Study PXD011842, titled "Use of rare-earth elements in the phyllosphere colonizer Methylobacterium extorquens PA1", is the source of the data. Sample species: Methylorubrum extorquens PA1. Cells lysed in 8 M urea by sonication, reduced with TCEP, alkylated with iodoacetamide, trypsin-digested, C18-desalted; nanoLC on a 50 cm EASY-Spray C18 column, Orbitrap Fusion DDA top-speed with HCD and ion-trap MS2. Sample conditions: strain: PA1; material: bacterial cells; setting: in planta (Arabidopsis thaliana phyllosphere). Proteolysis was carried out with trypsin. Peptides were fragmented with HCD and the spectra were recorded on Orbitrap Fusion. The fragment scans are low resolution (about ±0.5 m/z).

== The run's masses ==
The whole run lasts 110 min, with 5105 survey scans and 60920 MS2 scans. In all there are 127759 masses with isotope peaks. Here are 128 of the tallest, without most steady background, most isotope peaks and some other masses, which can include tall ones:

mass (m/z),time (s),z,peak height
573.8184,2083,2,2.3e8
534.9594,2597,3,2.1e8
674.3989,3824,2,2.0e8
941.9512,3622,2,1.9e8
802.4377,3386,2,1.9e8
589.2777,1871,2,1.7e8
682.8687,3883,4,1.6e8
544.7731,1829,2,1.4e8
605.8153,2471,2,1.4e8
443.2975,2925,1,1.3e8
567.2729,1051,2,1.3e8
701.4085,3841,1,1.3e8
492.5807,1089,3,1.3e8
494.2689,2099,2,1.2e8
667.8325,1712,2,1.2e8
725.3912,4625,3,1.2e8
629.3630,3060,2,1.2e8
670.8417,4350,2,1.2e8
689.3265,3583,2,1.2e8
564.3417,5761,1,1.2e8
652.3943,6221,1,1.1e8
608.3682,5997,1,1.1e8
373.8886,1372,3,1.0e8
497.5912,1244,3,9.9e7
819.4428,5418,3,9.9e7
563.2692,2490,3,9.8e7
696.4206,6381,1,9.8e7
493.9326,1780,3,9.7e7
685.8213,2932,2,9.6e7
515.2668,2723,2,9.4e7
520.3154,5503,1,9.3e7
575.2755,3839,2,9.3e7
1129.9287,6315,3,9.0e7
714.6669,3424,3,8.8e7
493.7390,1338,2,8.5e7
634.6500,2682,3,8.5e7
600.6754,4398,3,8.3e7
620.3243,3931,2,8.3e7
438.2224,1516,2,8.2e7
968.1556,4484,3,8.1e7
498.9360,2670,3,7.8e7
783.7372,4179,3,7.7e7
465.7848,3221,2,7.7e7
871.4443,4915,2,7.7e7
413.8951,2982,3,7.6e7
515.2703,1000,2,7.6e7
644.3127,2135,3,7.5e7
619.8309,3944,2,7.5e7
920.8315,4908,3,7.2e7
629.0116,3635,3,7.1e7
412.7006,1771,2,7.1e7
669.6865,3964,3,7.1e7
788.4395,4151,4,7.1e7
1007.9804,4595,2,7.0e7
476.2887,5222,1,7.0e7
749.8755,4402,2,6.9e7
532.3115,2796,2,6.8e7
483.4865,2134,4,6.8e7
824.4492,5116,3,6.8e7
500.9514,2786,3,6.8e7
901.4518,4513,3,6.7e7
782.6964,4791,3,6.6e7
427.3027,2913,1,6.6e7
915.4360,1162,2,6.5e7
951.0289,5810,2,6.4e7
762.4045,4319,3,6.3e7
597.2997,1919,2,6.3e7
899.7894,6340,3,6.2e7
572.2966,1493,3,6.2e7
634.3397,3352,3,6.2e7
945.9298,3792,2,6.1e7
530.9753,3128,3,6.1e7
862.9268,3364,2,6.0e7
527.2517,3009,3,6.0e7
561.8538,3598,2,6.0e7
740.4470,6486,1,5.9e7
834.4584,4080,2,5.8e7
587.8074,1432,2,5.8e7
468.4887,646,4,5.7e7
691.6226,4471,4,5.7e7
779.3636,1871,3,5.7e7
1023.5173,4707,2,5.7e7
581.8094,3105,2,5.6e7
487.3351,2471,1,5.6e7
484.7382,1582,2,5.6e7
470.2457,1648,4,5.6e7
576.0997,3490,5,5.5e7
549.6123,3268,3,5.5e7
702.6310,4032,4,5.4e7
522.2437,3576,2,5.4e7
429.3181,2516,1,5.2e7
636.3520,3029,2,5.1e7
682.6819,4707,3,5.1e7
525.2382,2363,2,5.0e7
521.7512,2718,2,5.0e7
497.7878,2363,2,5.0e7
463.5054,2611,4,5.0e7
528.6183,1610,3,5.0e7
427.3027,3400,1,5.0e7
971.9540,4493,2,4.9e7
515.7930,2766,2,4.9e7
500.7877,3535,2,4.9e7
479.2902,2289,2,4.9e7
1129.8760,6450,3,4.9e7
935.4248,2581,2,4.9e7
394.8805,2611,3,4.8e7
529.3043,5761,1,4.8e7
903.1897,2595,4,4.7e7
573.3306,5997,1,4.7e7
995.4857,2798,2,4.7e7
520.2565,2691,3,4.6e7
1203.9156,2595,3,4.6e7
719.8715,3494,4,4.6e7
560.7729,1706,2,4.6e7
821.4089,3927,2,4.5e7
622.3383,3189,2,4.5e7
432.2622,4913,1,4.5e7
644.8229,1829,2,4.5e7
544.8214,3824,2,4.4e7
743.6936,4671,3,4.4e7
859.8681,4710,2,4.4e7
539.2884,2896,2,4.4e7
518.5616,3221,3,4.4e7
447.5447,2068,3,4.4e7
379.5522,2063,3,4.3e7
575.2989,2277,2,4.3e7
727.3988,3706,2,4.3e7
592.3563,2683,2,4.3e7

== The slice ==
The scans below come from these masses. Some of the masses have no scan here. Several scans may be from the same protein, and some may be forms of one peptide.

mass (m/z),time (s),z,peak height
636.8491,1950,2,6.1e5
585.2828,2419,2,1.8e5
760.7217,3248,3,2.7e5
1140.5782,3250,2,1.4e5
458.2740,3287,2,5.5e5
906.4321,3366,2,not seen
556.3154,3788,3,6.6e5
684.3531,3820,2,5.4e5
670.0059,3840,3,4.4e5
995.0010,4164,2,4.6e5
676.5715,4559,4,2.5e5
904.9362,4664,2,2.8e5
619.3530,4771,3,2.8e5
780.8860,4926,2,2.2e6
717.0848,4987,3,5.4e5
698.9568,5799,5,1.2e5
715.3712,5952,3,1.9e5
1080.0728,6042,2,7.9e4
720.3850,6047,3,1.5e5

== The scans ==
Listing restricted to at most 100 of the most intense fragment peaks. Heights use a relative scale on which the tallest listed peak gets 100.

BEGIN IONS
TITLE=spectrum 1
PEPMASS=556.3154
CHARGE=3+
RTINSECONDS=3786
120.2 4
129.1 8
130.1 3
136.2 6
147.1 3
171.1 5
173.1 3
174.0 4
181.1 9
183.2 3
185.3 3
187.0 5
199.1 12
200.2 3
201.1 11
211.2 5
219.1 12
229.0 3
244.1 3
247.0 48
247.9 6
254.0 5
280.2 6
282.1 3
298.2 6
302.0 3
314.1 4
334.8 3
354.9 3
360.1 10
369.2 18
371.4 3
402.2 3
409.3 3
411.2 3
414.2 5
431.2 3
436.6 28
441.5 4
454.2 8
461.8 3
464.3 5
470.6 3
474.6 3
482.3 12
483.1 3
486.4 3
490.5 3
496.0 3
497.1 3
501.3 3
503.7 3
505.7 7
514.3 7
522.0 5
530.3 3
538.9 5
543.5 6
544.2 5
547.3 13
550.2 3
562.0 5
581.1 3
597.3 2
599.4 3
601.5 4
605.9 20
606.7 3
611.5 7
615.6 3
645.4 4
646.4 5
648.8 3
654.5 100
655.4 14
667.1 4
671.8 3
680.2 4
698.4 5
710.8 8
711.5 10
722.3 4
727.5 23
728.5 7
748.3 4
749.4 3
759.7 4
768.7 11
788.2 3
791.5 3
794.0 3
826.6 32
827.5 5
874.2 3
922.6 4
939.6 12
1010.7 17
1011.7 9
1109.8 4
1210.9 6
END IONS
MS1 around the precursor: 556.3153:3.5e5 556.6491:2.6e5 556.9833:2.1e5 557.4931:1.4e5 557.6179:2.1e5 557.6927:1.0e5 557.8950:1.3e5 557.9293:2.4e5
Peak identities: {"147.1": "y1", "514.3": "y5", "727.5": "y7", "826.6": "y8", "939.6": "y9", "1010.7": "y10", "1109.8": "y11", "1210.9": "y12", "605.9": "y12^2", "654.5": "y13^2", "436.6": "y13^3", "768.7": "y15^2", "247.0": "b2", "360.1": "b3", "129.1": "y1-H2O", "219.1": "a2", "827.5": "y8 iso1", "1011.7": "y10 iso1"}
Candidates, best first:
- MDLPTVAIVGRPNVGK: 0.99
Protein: GTPase Der (engA, A0A1S1P018, Methylorubrum extorquens)

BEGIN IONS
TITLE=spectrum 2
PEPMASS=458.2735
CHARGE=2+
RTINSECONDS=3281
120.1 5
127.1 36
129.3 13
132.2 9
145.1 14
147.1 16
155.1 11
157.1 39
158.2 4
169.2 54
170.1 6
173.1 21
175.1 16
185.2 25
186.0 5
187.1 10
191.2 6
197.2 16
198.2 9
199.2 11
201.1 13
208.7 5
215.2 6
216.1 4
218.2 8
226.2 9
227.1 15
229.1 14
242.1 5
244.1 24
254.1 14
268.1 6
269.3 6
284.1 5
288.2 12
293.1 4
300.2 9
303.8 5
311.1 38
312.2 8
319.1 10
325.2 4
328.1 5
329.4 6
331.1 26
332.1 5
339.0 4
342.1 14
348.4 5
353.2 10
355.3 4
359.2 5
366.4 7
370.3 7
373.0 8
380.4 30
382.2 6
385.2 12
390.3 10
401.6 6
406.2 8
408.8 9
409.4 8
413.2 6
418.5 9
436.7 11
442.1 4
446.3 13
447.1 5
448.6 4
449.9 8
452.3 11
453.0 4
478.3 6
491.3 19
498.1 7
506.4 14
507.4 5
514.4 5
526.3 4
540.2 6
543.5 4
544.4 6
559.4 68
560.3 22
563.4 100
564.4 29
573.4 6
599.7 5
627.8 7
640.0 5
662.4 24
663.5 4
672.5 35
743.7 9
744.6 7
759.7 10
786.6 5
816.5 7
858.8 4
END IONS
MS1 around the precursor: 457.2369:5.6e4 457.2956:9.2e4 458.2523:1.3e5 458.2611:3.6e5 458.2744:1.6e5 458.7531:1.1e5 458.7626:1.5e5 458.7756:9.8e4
Peak identities: {"175.1": "y1", "359.2": "y3", "506.4": "y4", "563.4": "y5", "662.4": "y6", "380.4": "y7^2", "816.5": "y8", "408.8": "y8^2", "157.1": "b2", "254.1": "b3", "353.2": "b4", "229.1": "y2-NH3", "226.2": "a3", "325.2": "a4", "382.2": "a5", "120.1": "immonium F", "507.4": "y4 iso1", "564.4": "y5 iso1", "663.5": "y6 iso1"}
Candidates, best first:
- VGPVGFLAR: 0.95
Protein: a variant or close relative of ADP-dependent (S)-NAD(P)H-hydrate dehydratase (nnrD, A0AAX3WQQ3, Methylorubrum extorquens)

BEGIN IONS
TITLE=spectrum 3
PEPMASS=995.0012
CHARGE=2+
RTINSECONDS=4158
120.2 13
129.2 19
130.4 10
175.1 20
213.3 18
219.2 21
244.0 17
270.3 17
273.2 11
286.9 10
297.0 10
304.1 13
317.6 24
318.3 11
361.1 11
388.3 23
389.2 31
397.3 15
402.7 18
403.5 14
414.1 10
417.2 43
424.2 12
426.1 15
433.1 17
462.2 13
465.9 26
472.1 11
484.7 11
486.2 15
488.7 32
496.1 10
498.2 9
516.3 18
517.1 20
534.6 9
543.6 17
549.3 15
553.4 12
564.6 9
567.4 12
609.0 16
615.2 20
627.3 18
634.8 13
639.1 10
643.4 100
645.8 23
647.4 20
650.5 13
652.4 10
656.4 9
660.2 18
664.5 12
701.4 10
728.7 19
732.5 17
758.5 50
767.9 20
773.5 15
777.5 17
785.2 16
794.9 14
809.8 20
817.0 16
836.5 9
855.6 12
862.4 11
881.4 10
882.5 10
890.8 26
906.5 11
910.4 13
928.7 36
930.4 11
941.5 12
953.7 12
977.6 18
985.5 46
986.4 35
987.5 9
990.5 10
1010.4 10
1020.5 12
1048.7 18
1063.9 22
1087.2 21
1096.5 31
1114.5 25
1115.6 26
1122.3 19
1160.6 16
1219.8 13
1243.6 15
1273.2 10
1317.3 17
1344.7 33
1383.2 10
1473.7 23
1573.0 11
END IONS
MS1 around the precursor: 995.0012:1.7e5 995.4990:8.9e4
Peak identities: {"175.1": "y1", "388.3": "y4", "643.4": "y7", "758.5": "y8", "928.7": "y10", "985.5": "y11", "1114.5": "y12", "1243.6": "y13", "1344.7": "y14", "1473.7": "y15", "1573.0": "y16", "213.3": "b2", "270.3": "b3", "417.2": "b4", "516.3": "b5", "627.3": "b6-H2O", "389.2": "a4", "120.2": "immonium F"}
Candidates, best first:
- VIGFVETEEGGIDPASAAAR: 0.99
Protein: ADP-dependent (S)-NAD(P)H-hydrate dehydratase (nnrD, A0AAX3WQQ3, Methylorubrum extorquens)

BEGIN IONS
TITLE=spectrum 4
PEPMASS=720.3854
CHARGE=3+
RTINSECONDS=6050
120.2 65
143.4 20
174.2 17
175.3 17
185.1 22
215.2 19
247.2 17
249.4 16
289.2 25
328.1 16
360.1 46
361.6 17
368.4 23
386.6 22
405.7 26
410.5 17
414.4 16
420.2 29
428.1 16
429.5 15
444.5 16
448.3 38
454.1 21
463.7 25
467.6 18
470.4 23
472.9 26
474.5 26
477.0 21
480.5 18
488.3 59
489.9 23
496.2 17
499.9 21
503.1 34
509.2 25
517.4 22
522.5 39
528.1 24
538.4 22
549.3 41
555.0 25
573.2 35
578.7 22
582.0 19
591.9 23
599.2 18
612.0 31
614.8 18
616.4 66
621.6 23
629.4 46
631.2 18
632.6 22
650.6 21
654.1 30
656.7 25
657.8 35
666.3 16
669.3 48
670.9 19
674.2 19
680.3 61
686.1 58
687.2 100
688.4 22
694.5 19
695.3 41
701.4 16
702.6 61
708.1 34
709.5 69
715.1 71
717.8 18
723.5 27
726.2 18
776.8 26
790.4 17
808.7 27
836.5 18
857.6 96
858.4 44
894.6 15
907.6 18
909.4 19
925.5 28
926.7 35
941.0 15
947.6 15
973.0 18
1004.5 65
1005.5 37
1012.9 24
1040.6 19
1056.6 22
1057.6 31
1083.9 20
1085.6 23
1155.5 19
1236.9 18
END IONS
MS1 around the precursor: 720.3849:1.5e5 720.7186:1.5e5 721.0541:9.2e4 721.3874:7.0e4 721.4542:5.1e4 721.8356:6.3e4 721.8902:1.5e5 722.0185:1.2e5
Peak identities: {"175.3": "y1", "289.2": "y3", "360.1": "y4", "488.3": "y5", "616.4": "y6", "687.2": "y7", "857.6": "y9", "429.5": "y9^2", "1004.5": "y10", "925.5": "b11", "1056.6": "b12", "680.3": "b15^2", "669.3": "y7-H2O", "496.2": "b6-H2O", "666.3": "b8-H2O", "836.5": "b18^2 or b10-H2O", "120.2": "immonium F", "858.4": "y9 iso1", "1005.5": "y10 iso1"}
Candidates, best first:
- AVGQGTGLGLAMVFGLAQQAGGR: 0.99
Protein: histidine kinase (Mchl_3068, B7KRH0, Methylorubrum extorquens)

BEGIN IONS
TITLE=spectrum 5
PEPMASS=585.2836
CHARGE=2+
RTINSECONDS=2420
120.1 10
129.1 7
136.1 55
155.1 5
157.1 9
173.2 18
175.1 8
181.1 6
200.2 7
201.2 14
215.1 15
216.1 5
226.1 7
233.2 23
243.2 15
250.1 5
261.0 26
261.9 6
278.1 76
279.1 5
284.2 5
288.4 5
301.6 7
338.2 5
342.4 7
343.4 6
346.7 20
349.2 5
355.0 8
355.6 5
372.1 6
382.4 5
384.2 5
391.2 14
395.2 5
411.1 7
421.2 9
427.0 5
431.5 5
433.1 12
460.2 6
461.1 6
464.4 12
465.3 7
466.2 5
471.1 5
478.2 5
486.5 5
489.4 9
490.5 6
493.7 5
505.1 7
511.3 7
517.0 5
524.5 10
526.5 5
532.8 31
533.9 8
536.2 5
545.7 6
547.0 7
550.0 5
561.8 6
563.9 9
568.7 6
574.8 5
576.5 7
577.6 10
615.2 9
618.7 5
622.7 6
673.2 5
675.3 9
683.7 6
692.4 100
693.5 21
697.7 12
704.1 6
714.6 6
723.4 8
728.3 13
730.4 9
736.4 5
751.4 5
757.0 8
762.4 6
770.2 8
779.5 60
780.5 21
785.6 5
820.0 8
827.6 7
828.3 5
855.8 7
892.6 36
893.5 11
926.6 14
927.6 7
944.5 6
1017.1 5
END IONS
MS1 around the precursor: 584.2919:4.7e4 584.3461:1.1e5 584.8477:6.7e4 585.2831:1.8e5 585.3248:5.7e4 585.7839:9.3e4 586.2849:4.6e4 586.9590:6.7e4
Peak identities: {"175.1": "y1", "338.2": "y2", "692.4": "y5", "346.7": "y5^2", "779.5": "y6", "892.6": "y7", "278.1": "b2", "391.2": "b3", "478.2": "b4", "157.1": "y1-H2O", "675.3": "y5-NH3", "762.4": "y6-NH3", "261.0": "b2-NH3", "460.2": "b4-H2O", "693.5": "y5 iso1", "780.5": "y6 iso1", "893.5": "y7 iso1"}
Candidates, best first:
- YNLSPEQYR: 0.99
Protein: Transcriptional regulatory protein mucR (mucR, A0A2N9AZ28, Methylorubrum extorquens)

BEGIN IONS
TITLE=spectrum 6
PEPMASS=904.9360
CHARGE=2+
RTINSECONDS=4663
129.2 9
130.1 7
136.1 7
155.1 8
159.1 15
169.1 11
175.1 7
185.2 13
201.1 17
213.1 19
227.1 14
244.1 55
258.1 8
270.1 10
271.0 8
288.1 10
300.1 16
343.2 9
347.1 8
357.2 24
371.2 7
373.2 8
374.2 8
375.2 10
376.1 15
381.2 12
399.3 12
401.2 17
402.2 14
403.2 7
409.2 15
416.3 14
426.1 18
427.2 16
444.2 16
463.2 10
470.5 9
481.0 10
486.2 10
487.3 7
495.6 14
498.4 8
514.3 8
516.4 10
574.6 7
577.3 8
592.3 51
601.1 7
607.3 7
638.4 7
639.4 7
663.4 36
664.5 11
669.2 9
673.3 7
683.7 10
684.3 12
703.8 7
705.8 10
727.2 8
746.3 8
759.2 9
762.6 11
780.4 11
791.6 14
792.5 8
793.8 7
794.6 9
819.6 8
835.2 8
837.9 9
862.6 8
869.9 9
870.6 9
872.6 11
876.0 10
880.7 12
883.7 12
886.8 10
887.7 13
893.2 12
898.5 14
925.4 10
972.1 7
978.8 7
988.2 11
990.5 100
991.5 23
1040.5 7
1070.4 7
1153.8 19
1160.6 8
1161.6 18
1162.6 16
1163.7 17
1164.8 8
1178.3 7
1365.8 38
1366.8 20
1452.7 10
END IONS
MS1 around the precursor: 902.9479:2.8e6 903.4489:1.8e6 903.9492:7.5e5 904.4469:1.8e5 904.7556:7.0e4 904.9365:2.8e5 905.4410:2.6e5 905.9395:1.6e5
Peak identities: {"381.2": "y3", "592.3": "y5", "663.4": "y6", "762.6": "y7", "990.5": "y9", "1153.8": "y10", "577.3": "y10^2", "1365.8": "y12", "683.7": "y12^2", "1452.7": "y13", "727.2": "y13^2", "244.1": "b2", "357.2": "b3", "444.2": "b4", "819.6": "b7", "129.2": "y1-H2O", "201.1": "y2-NH3", "426.1": "b4-H2O", "638.4": "b6-H2O", "898.5": "b8-H2O", "416.3": "a4", "136.1": "immonium Y", "664.5": "y6 iso1", "991.5": "y9 iso1", "1366.8": "y12 iso1"}
Candidates, best first:
- WGLSPDYPMVAPNYAK: 0.99
Protein: Transcriptional regulatory protein mucR (mucR, A0A2N9AZ28, Methylorubrum extorquens)

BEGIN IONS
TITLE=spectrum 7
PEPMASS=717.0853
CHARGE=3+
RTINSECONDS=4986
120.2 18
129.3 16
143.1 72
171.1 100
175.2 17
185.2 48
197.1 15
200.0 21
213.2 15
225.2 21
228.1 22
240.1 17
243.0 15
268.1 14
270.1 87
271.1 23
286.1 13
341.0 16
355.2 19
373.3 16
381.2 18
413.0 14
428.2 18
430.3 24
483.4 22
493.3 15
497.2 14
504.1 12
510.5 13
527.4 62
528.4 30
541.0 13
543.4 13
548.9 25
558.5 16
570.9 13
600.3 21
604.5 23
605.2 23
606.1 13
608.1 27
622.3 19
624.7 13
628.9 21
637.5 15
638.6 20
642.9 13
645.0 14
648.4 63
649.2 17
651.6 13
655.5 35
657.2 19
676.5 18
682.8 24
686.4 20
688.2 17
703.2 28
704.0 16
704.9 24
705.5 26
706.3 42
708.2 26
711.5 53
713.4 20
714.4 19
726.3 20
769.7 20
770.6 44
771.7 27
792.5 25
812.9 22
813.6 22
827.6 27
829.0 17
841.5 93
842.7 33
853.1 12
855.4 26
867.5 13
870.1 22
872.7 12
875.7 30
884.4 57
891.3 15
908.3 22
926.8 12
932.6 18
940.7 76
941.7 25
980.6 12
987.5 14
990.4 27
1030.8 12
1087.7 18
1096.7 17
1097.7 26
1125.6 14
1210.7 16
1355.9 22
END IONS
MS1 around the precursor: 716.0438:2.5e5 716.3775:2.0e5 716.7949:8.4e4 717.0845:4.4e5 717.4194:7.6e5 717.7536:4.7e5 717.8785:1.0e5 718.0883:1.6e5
Peak identities: {"373.3": "y3", "430.3": "y4", "527.4": "y5", "655.5": "y6", "770.6": "y7", "841.5": "y8", "884.4": "y16^2", "990.4": "y18^2", "171.1": "b2", "270.1": "b3", "1096.7": "b10", "548.9": "b10^2", "143.1": "a2", "355.2": "y3-H2O or a4", "940.7": "y9 or y17^2", "711.5": "precursor-H2O^3", "771.7": "y7 iso1", "842.7": "y8 iso1"}
Candidates, best first:
- AVVIGLNKWDLVADQPGLLK: 0.99
Protein: GTPase Der (engA, A0A1S1P018, Methylorubrum extorquens)

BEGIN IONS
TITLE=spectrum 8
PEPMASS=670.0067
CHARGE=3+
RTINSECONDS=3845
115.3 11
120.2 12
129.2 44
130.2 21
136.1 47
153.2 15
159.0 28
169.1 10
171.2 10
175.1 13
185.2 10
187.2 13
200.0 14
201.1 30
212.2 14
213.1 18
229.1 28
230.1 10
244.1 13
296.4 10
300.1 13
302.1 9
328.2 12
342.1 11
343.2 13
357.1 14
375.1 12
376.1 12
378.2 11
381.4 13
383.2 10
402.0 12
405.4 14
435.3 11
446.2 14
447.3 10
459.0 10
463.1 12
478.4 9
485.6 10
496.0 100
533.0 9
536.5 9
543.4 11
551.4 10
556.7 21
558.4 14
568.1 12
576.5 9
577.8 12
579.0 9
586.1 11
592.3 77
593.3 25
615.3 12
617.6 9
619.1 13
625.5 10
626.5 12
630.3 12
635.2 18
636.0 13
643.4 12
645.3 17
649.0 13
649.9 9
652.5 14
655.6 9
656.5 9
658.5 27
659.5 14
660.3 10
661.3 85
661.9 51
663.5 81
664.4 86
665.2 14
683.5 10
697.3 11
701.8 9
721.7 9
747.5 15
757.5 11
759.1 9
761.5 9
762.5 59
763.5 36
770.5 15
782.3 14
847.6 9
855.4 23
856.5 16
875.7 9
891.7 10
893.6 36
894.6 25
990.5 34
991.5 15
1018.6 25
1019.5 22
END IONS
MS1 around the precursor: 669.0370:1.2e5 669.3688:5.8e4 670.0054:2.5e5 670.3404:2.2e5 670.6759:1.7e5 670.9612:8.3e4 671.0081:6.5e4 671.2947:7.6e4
Compared with scan 6, the neutral mass is about 199.14 Da heavier. Shared peaks include scan 6's y3, y5, y6, y7, y9 and y12^2. Moved by the same mass: that scan's b4 to 643.4 (b6 here), b7 to 1018.6 (b9 here).
Peak identities: {"381.4": "y3", "592.3": "y5", "663.5": "y6", "762.5": "y7", "893.6": "y8", "990.5": "y9", "496.0": "y9^2", "635.2": "y11^2", "683.5": "y12^2", "643.4": "b6", "855.4": "b8", "1018.6": "b9", "558.4": "b10^2", "757.5": "b14^2", "129.2": "y1-H2O", "625.5": "b6-H2O", "664.4": "precursor-H2O^3", "136.1": "immonium Y", "159.0": "immonium W", "593.3": "y5 iso1", "763.5": "y7 iso1", "856.5": "b8 iso1", "894.6": "y8 iso1", "991.5": "y9 iso1"}
Candidates, best first:
- AKWGLSPDYPMVAPNYAK: 0.99
Protein: Transcriptional regulatory protein mucR (mucR, A0A2N9AZ28, Methylorubrum extorquens)

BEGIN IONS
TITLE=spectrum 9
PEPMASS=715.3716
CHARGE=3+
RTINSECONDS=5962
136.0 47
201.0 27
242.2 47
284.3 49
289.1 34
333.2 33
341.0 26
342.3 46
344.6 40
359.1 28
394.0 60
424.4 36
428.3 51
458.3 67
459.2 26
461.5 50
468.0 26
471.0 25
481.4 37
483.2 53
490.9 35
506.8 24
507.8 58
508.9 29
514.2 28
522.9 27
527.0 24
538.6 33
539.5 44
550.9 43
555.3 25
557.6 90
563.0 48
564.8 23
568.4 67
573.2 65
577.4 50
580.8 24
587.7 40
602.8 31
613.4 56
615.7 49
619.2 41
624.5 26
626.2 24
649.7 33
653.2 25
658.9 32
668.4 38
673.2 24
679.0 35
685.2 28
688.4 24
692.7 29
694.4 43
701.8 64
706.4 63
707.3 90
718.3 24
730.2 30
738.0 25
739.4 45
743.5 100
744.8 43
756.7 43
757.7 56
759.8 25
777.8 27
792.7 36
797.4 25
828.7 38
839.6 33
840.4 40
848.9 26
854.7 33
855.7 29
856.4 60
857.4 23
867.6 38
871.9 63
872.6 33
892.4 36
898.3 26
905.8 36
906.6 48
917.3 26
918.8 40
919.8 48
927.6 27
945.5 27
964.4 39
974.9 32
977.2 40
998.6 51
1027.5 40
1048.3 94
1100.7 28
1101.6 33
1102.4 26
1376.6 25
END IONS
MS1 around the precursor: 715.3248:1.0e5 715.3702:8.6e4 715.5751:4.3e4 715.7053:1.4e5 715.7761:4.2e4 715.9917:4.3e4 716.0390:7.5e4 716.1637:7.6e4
Peak identities: no ion series assigned
Candidates, best first: unknown

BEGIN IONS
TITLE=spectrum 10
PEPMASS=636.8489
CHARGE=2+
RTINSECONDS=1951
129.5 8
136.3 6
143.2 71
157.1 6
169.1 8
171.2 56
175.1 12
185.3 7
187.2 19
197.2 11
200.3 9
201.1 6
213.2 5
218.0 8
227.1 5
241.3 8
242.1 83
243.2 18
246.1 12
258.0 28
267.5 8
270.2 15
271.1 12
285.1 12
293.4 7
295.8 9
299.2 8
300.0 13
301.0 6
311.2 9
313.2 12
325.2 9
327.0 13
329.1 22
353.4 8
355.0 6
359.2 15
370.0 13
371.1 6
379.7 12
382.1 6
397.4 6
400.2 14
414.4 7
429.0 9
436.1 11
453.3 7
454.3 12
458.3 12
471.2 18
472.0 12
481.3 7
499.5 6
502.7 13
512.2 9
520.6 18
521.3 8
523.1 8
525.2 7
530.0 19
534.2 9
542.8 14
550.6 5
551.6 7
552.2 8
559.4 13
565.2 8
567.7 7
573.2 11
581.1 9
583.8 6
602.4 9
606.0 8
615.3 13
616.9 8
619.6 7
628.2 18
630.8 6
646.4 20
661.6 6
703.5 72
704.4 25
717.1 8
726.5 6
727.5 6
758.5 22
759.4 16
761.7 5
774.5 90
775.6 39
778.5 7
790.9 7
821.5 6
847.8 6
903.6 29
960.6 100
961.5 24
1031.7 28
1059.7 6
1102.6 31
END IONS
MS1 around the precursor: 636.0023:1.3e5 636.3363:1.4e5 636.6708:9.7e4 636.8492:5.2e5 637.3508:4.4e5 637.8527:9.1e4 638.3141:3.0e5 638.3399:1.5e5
Peak identities: {"175.1": "y1", "246.1": "y2", "359.2": "y3", "458.3": "y4", "559.4": "y5", "646.4": "y6", "703.5": "y7", "774.5": "y8", "903.6": "y9", "960.6": "y10", "1031.7": "y11", "1102.6": "y12", "171.2": "b2", "242.1": "b3", "313.2": "b4", "157.1": "y1-H2O", "481.3": "b6-H2O", "552.2": "b7-H2O", "143.2": "a2", "628.2": "precursor-H2O^2", "704.4": "y7 iso1", "775.6": "y8 iso1", "961.5": "y10 iso1"}
Candidates, best first:
- AVAAGEAGSTVIAR: 0.99
Protein: histidine kinase (Mchl_3068, B7KRH0, Methylorubrum extorquens)

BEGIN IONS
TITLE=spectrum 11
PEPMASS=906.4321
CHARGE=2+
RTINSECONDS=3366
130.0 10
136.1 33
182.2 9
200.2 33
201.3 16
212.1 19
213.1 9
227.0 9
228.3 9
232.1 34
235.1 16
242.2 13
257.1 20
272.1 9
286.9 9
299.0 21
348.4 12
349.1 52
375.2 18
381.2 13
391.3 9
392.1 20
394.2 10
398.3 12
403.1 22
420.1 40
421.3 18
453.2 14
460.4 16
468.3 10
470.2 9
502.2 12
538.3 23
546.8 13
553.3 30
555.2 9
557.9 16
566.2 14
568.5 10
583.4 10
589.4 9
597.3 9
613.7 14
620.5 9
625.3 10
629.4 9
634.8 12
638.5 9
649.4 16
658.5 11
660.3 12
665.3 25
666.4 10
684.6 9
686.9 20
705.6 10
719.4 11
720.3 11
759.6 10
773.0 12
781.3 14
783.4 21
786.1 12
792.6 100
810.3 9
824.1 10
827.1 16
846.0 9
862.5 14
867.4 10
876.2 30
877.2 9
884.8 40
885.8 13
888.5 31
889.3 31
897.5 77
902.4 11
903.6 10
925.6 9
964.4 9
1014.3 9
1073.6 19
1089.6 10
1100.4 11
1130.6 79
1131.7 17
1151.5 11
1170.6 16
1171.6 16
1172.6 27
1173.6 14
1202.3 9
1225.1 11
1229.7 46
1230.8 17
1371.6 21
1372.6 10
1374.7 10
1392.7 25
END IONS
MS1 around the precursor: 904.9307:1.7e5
Peak identities: {"232.1": "y2", "460.4": "y4", "589.4": "y5", "660.3": "y6", "888.5": "y8", "1073.6": "y10", "1130.6": "y11", "1229.7": "y12", "1392.7": "y13", "235.1": "b2", "349.1": "b3", "420.1": "b4", "583.4": "b5", "1374.7": "y13-H2O", "665.3": "b6-NH3", "392.1": "a4", "555.2": "a5", "897.5": "precursor-H2O^2", "666.4": "b6-NH3 iso1", "1131.7": "y11 iso1", "1230.8": "y12 iso1"}
Candidates, best first:
- YANAYVGNAEVAEIDGR: 0.99
Protein: Serine hydrolase (BK022_16030, A0A1S1P5I5, Methylorubrum extorquens)

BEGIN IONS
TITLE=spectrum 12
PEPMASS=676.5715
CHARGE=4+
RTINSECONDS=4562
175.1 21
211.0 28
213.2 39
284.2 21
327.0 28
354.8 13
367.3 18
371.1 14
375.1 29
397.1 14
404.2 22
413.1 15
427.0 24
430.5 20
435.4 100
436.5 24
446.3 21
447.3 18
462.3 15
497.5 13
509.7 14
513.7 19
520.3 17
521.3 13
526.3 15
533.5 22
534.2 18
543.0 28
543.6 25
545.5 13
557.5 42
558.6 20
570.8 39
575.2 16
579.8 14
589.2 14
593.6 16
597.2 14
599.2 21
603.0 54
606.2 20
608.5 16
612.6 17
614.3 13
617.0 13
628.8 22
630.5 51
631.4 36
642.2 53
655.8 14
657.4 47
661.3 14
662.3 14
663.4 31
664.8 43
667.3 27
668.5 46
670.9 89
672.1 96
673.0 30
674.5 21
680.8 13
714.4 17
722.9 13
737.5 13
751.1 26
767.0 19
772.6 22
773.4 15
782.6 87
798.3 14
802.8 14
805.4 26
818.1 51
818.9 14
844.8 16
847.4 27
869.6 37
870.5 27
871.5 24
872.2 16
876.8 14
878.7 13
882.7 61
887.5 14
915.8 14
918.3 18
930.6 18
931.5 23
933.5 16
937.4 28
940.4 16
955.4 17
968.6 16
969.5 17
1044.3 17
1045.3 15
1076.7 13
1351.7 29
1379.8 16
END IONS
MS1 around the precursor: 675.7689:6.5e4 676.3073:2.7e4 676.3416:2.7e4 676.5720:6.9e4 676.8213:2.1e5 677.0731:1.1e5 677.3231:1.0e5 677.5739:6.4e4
Peak identities: {"175.1": "y1", "446.3": "y4", "657.4": "y6", "869.6": "y8", "435.4": "y8^2", "940.4": "y9", "570.8": "y11^2", "931.5": "b7", "603.0": "b9^2", "1351.7": "b10", "782.6": "b12^2", "818.1": "b13^2", "882.7": "b14^2", "918.3": "b15^2", "672.1": "precursor-H2O^4"}
Candidates, best first:
- HFDRDLFLC[Carbamidomethyl]FPDAEAPDNPSAIR: 0.99
Protein: Serine hydrolase (BK022_16030, A0A1S1P5I5, Methylorubrum extorquens)

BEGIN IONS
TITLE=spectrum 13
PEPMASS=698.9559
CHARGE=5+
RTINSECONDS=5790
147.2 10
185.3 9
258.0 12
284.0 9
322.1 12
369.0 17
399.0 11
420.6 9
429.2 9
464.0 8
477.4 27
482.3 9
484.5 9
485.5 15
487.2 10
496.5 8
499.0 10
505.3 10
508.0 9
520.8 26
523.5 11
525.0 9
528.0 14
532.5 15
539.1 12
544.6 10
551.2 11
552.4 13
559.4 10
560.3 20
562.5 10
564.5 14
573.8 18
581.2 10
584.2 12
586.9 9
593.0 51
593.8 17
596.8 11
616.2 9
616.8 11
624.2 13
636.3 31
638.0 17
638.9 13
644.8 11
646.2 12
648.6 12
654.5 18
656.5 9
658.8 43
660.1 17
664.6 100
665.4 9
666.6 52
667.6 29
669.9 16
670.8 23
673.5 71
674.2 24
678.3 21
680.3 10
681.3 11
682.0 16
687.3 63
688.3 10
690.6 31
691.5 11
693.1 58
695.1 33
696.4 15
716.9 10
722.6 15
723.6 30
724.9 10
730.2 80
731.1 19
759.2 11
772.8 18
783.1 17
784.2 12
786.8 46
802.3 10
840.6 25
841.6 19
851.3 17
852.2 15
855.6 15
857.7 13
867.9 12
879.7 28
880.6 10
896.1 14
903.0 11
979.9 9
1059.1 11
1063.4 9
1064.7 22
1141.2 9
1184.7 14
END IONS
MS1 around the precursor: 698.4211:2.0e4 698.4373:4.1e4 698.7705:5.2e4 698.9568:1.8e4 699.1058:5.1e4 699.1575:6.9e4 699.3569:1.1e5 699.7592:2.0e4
Peak identities: {"559.4": "y5", "696.4": "y6", "840.6": "y8", "1184.7": "y12", "593.0": "y12^2", "666.6": "y13^2", "896.1": "y18^2", "1063.4": "b10", "638.0": "b12^2", "673.5": "b13^2", "730.2": "b14^2", "786.8": "b15^2", "879.7": "b17^2"}
Candidates, best first:
- SNDAHARPVDPNALIEGMSALFGSSLGSHVSVVR: 0.99
Protein: histidine kinase (Mchl_3068, B7KRH0, Methylorubrum extorquens)

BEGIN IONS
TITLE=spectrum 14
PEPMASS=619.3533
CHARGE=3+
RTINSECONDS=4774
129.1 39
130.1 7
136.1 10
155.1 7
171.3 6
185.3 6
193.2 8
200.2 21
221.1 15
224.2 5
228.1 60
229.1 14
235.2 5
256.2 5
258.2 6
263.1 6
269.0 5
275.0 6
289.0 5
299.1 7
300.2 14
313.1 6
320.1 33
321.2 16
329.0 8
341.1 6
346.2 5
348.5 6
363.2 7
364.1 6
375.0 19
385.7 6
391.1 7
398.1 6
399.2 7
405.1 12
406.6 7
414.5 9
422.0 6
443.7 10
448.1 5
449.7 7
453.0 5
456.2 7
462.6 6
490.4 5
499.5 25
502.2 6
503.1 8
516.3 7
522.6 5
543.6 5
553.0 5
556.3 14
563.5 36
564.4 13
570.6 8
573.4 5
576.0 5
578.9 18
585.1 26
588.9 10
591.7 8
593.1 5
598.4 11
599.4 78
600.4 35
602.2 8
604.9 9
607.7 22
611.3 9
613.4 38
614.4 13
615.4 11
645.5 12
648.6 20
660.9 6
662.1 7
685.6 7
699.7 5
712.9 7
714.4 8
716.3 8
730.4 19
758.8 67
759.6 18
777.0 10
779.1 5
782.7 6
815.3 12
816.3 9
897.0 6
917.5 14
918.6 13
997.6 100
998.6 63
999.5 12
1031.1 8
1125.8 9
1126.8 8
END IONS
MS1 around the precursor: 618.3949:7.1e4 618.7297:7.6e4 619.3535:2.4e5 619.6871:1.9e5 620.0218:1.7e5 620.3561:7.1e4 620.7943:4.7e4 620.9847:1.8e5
Peak identities: {"599.4": "y5", "300.2": "y5^2", "714.4": "y6", "997.6": "y8", "499.5": "y8^2", "1125.8": "y9", "563.5": "y9^2", "648.6": "y11^2", "758.8": "y13^2", "815.3": "y14^2", "228.1": "b3", "200.2": "a3", "613.4": "precursor-H2O^3", "136.1": "immonium Y", "600.4": "y5 iso1", "998.6": "y8 iso1", "1126.8": "y9 iso1"}
Candidates, best first:
- GGIIGYVAKPWDPTLLR: 0.99
Protein: histidine kinase (Mchl_3068, B7KRH0, Methylorubrum extorquens)

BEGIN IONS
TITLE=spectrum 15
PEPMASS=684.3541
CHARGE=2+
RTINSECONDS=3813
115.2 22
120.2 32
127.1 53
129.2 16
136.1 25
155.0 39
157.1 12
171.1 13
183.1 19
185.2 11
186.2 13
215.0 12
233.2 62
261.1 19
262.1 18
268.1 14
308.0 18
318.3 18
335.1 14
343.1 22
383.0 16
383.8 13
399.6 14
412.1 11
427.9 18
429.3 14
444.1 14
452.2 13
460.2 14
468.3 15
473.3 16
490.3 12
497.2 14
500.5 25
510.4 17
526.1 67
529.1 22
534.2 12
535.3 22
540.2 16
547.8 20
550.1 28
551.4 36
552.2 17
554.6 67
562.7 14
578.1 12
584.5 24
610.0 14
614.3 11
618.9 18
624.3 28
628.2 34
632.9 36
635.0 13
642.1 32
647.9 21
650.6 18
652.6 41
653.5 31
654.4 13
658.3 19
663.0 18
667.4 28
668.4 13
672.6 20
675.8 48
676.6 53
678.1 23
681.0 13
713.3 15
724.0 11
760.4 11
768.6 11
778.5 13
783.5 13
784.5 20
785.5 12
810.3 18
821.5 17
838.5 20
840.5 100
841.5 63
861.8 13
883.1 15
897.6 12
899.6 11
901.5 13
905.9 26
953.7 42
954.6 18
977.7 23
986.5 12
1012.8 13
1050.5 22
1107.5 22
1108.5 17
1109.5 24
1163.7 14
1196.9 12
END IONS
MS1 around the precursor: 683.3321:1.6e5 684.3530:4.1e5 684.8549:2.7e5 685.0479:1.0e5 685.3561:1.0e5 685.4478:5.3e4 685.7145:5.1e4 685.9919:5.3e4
Peak identities: {"551.4": "y5", "652.6": "y6", "783.5": "y7", "840.5": "y8", "953.7": "y9", "526.1": "y10^2", "554.6": "y11^2", "628.2": "y12^2", "318.3": "b3", "510.4": "b5-H2O", "233.2": "a2", "500.5": "a5", "675.8": "precursor-H2O^2", "120.2": "immonium F", "841.5": "y8 iso1", "954.6": "y9 iso1"}
Candidates, best first:
- LFGPLGMTSTSTR: 0.95
Protein: Serine hydrolase (BK022_16030, A0A1S1P5I5, Methylorubrum extorquens)

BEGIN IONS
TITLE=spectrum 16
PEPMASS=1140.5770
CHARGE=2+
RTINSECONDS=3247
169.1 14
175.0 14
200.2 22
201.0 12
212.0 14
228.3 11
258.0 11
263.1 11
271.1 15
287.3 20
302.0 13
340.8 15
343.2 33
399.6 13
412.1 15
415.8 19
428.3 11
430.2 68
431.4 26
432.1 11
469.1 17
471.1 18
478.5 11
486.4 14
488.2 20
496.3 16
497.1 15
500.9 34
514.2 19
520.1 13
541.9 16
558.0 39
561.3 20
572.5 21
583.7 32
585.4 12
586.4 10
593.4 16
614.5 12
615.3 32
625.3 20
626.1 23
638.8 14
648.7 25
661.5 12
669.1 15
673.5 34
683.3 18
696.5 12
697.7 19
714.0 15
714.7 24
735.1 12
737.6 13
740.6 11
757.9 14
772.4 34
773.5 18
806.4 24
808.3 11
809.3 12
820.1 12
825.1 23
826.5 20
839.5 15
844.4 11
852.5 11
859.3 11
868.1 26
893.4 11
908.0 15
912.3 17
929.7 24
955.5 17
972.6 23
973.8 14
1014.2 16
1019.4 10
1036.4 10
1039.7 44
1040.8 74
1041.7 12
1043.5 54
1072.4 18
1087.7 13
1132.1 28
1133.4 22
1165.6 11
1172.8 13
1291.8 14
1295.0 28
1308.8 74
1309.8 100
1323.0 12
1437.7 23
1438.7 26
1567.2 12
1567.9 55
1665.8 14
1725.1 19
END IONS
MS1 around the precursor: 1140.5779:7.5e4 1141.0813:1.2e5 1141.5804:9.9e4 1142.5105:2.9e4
Peak identities: {"175.0": "y1", "343.2": "y3", "572.5": "y6", "673.5": "y7", "772.4": "y8", "1039.7": "y11", "1308.8": "y14", "1437.7": "y15", "1665.8": "y17", "1040.8": "y22^2", "558.0": "b6", "615.3": "b7", "972.6": "b10", "696.5": "b8-H2O", "826.5": "b9-NH3", "955.5": "b10-NH3", "412.1": "b5-H2O or y4-H2O", "430.2": "y4 or b5", "773.5": "y8 iso1", "1438.7": "y15 iso1"}
Candidates, best first:
- AESAAQGVEEPATPAVVTAASPAR: 0.99
Protein: histidine kinase (Mchl_3068, B7KRH0, Methylorubrum extorquens)

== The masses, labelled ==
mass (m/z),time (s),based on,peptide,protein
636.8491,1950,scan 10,AVAAGEAGSTVIAR,histidine kinase (B7KRH0)
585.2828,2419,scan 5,YNLSPEQYR,mucR
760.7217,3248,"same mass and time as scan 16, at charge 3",AESAAQGVEEPATPAVVTAASPAR,histidine kinase (B7KRH0)
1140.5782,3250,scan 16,AESAAQGVEEPATPAVVTAASPAR,histidine kinase (B7KRH0)
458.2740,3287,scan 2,VGPVGFLAR,a variant or close relative of nnrD
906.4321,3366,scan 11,YANAYVGNAEVAEIDGR,Serine hydrolase (A0A1S1P5I5)
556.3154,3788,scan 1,MDLPTVAIVGRPNVGK,engA
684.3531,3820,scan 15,LFGPLGMTSTSTR,Serine hydrolase (A0A1S1P5I5)
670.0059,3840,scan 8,AKWGLSPDYPMVAPNYAK,mucR
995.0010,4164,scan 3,VIGFVETEEGGIDPASAAAR,nnrD
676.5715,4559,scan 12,HFDRDLFLC[Carbamidomethyl]FPDAEAPDNPSAIR,Serine hydrolase (A0A1S1P5I5)
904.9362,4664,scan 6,WGLSPDYPMVAPNYAK,mucR
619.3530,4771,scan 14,GGIIGYVAKPWDPTLLR,histidine kinase (B7KRH0)
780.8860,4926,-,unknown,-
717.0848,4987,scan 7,AVVIGLNKWDLVADQPGLLK,engA
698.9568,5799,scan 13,SNDAHARPVDPNALIEGMSALFGSSLGSHVSVVR,histidine kinase (B7KRH0)
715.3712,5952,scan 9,unknown,-
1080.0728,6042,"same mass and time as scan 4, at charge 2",AVGQGTGLGLAMVFGLAQQAGGR,histidine kinase (B7KRH0)
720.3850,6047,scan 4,AVGQGTGLGLAMVFGLAQQAGGR,histidine kinase (B7KRH0)

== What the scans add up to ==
- Scans 1 and 7: 2 peptides of GTPase Der (engA, A0A1S1P018, Methylorubrum extorquens). These scans cover residues 1-16 and 292-311 of its 446 residues.
- Scans 2 and 3: 2 peptides of ADP-dependent (S)-NAD(P)H-hydrate dehydratase (nnrD, A0AAX3WQQ3, Methylorubrum extorquens) or of its close relatives.
- Scans 4, 10, 13, 14 and 16: 5 peptides of histidine kinase (Mchl_3068, B7KRH0, Methylorubrum extorquens). These scans cover residues 96-112, 197-210, 324-357, 443-465 and 485-508 of its 622 residues.
- Scans 5, 6 and 8: 3 peptides of Transcriptional regulatory protein mucR (mucR, A0A2N9AZ28, Methylorubrum extorquens). These scans cover residues 106-132 of its 154 residues.
- Scans 11, 12 and 15: 3 peptides of Serine hydrolase (BK022_16030, A0A1S1P5I5, Methylorubrum extorquens). These scans cover residues 271-283, 488-504 and 521-543 of its 573 residues.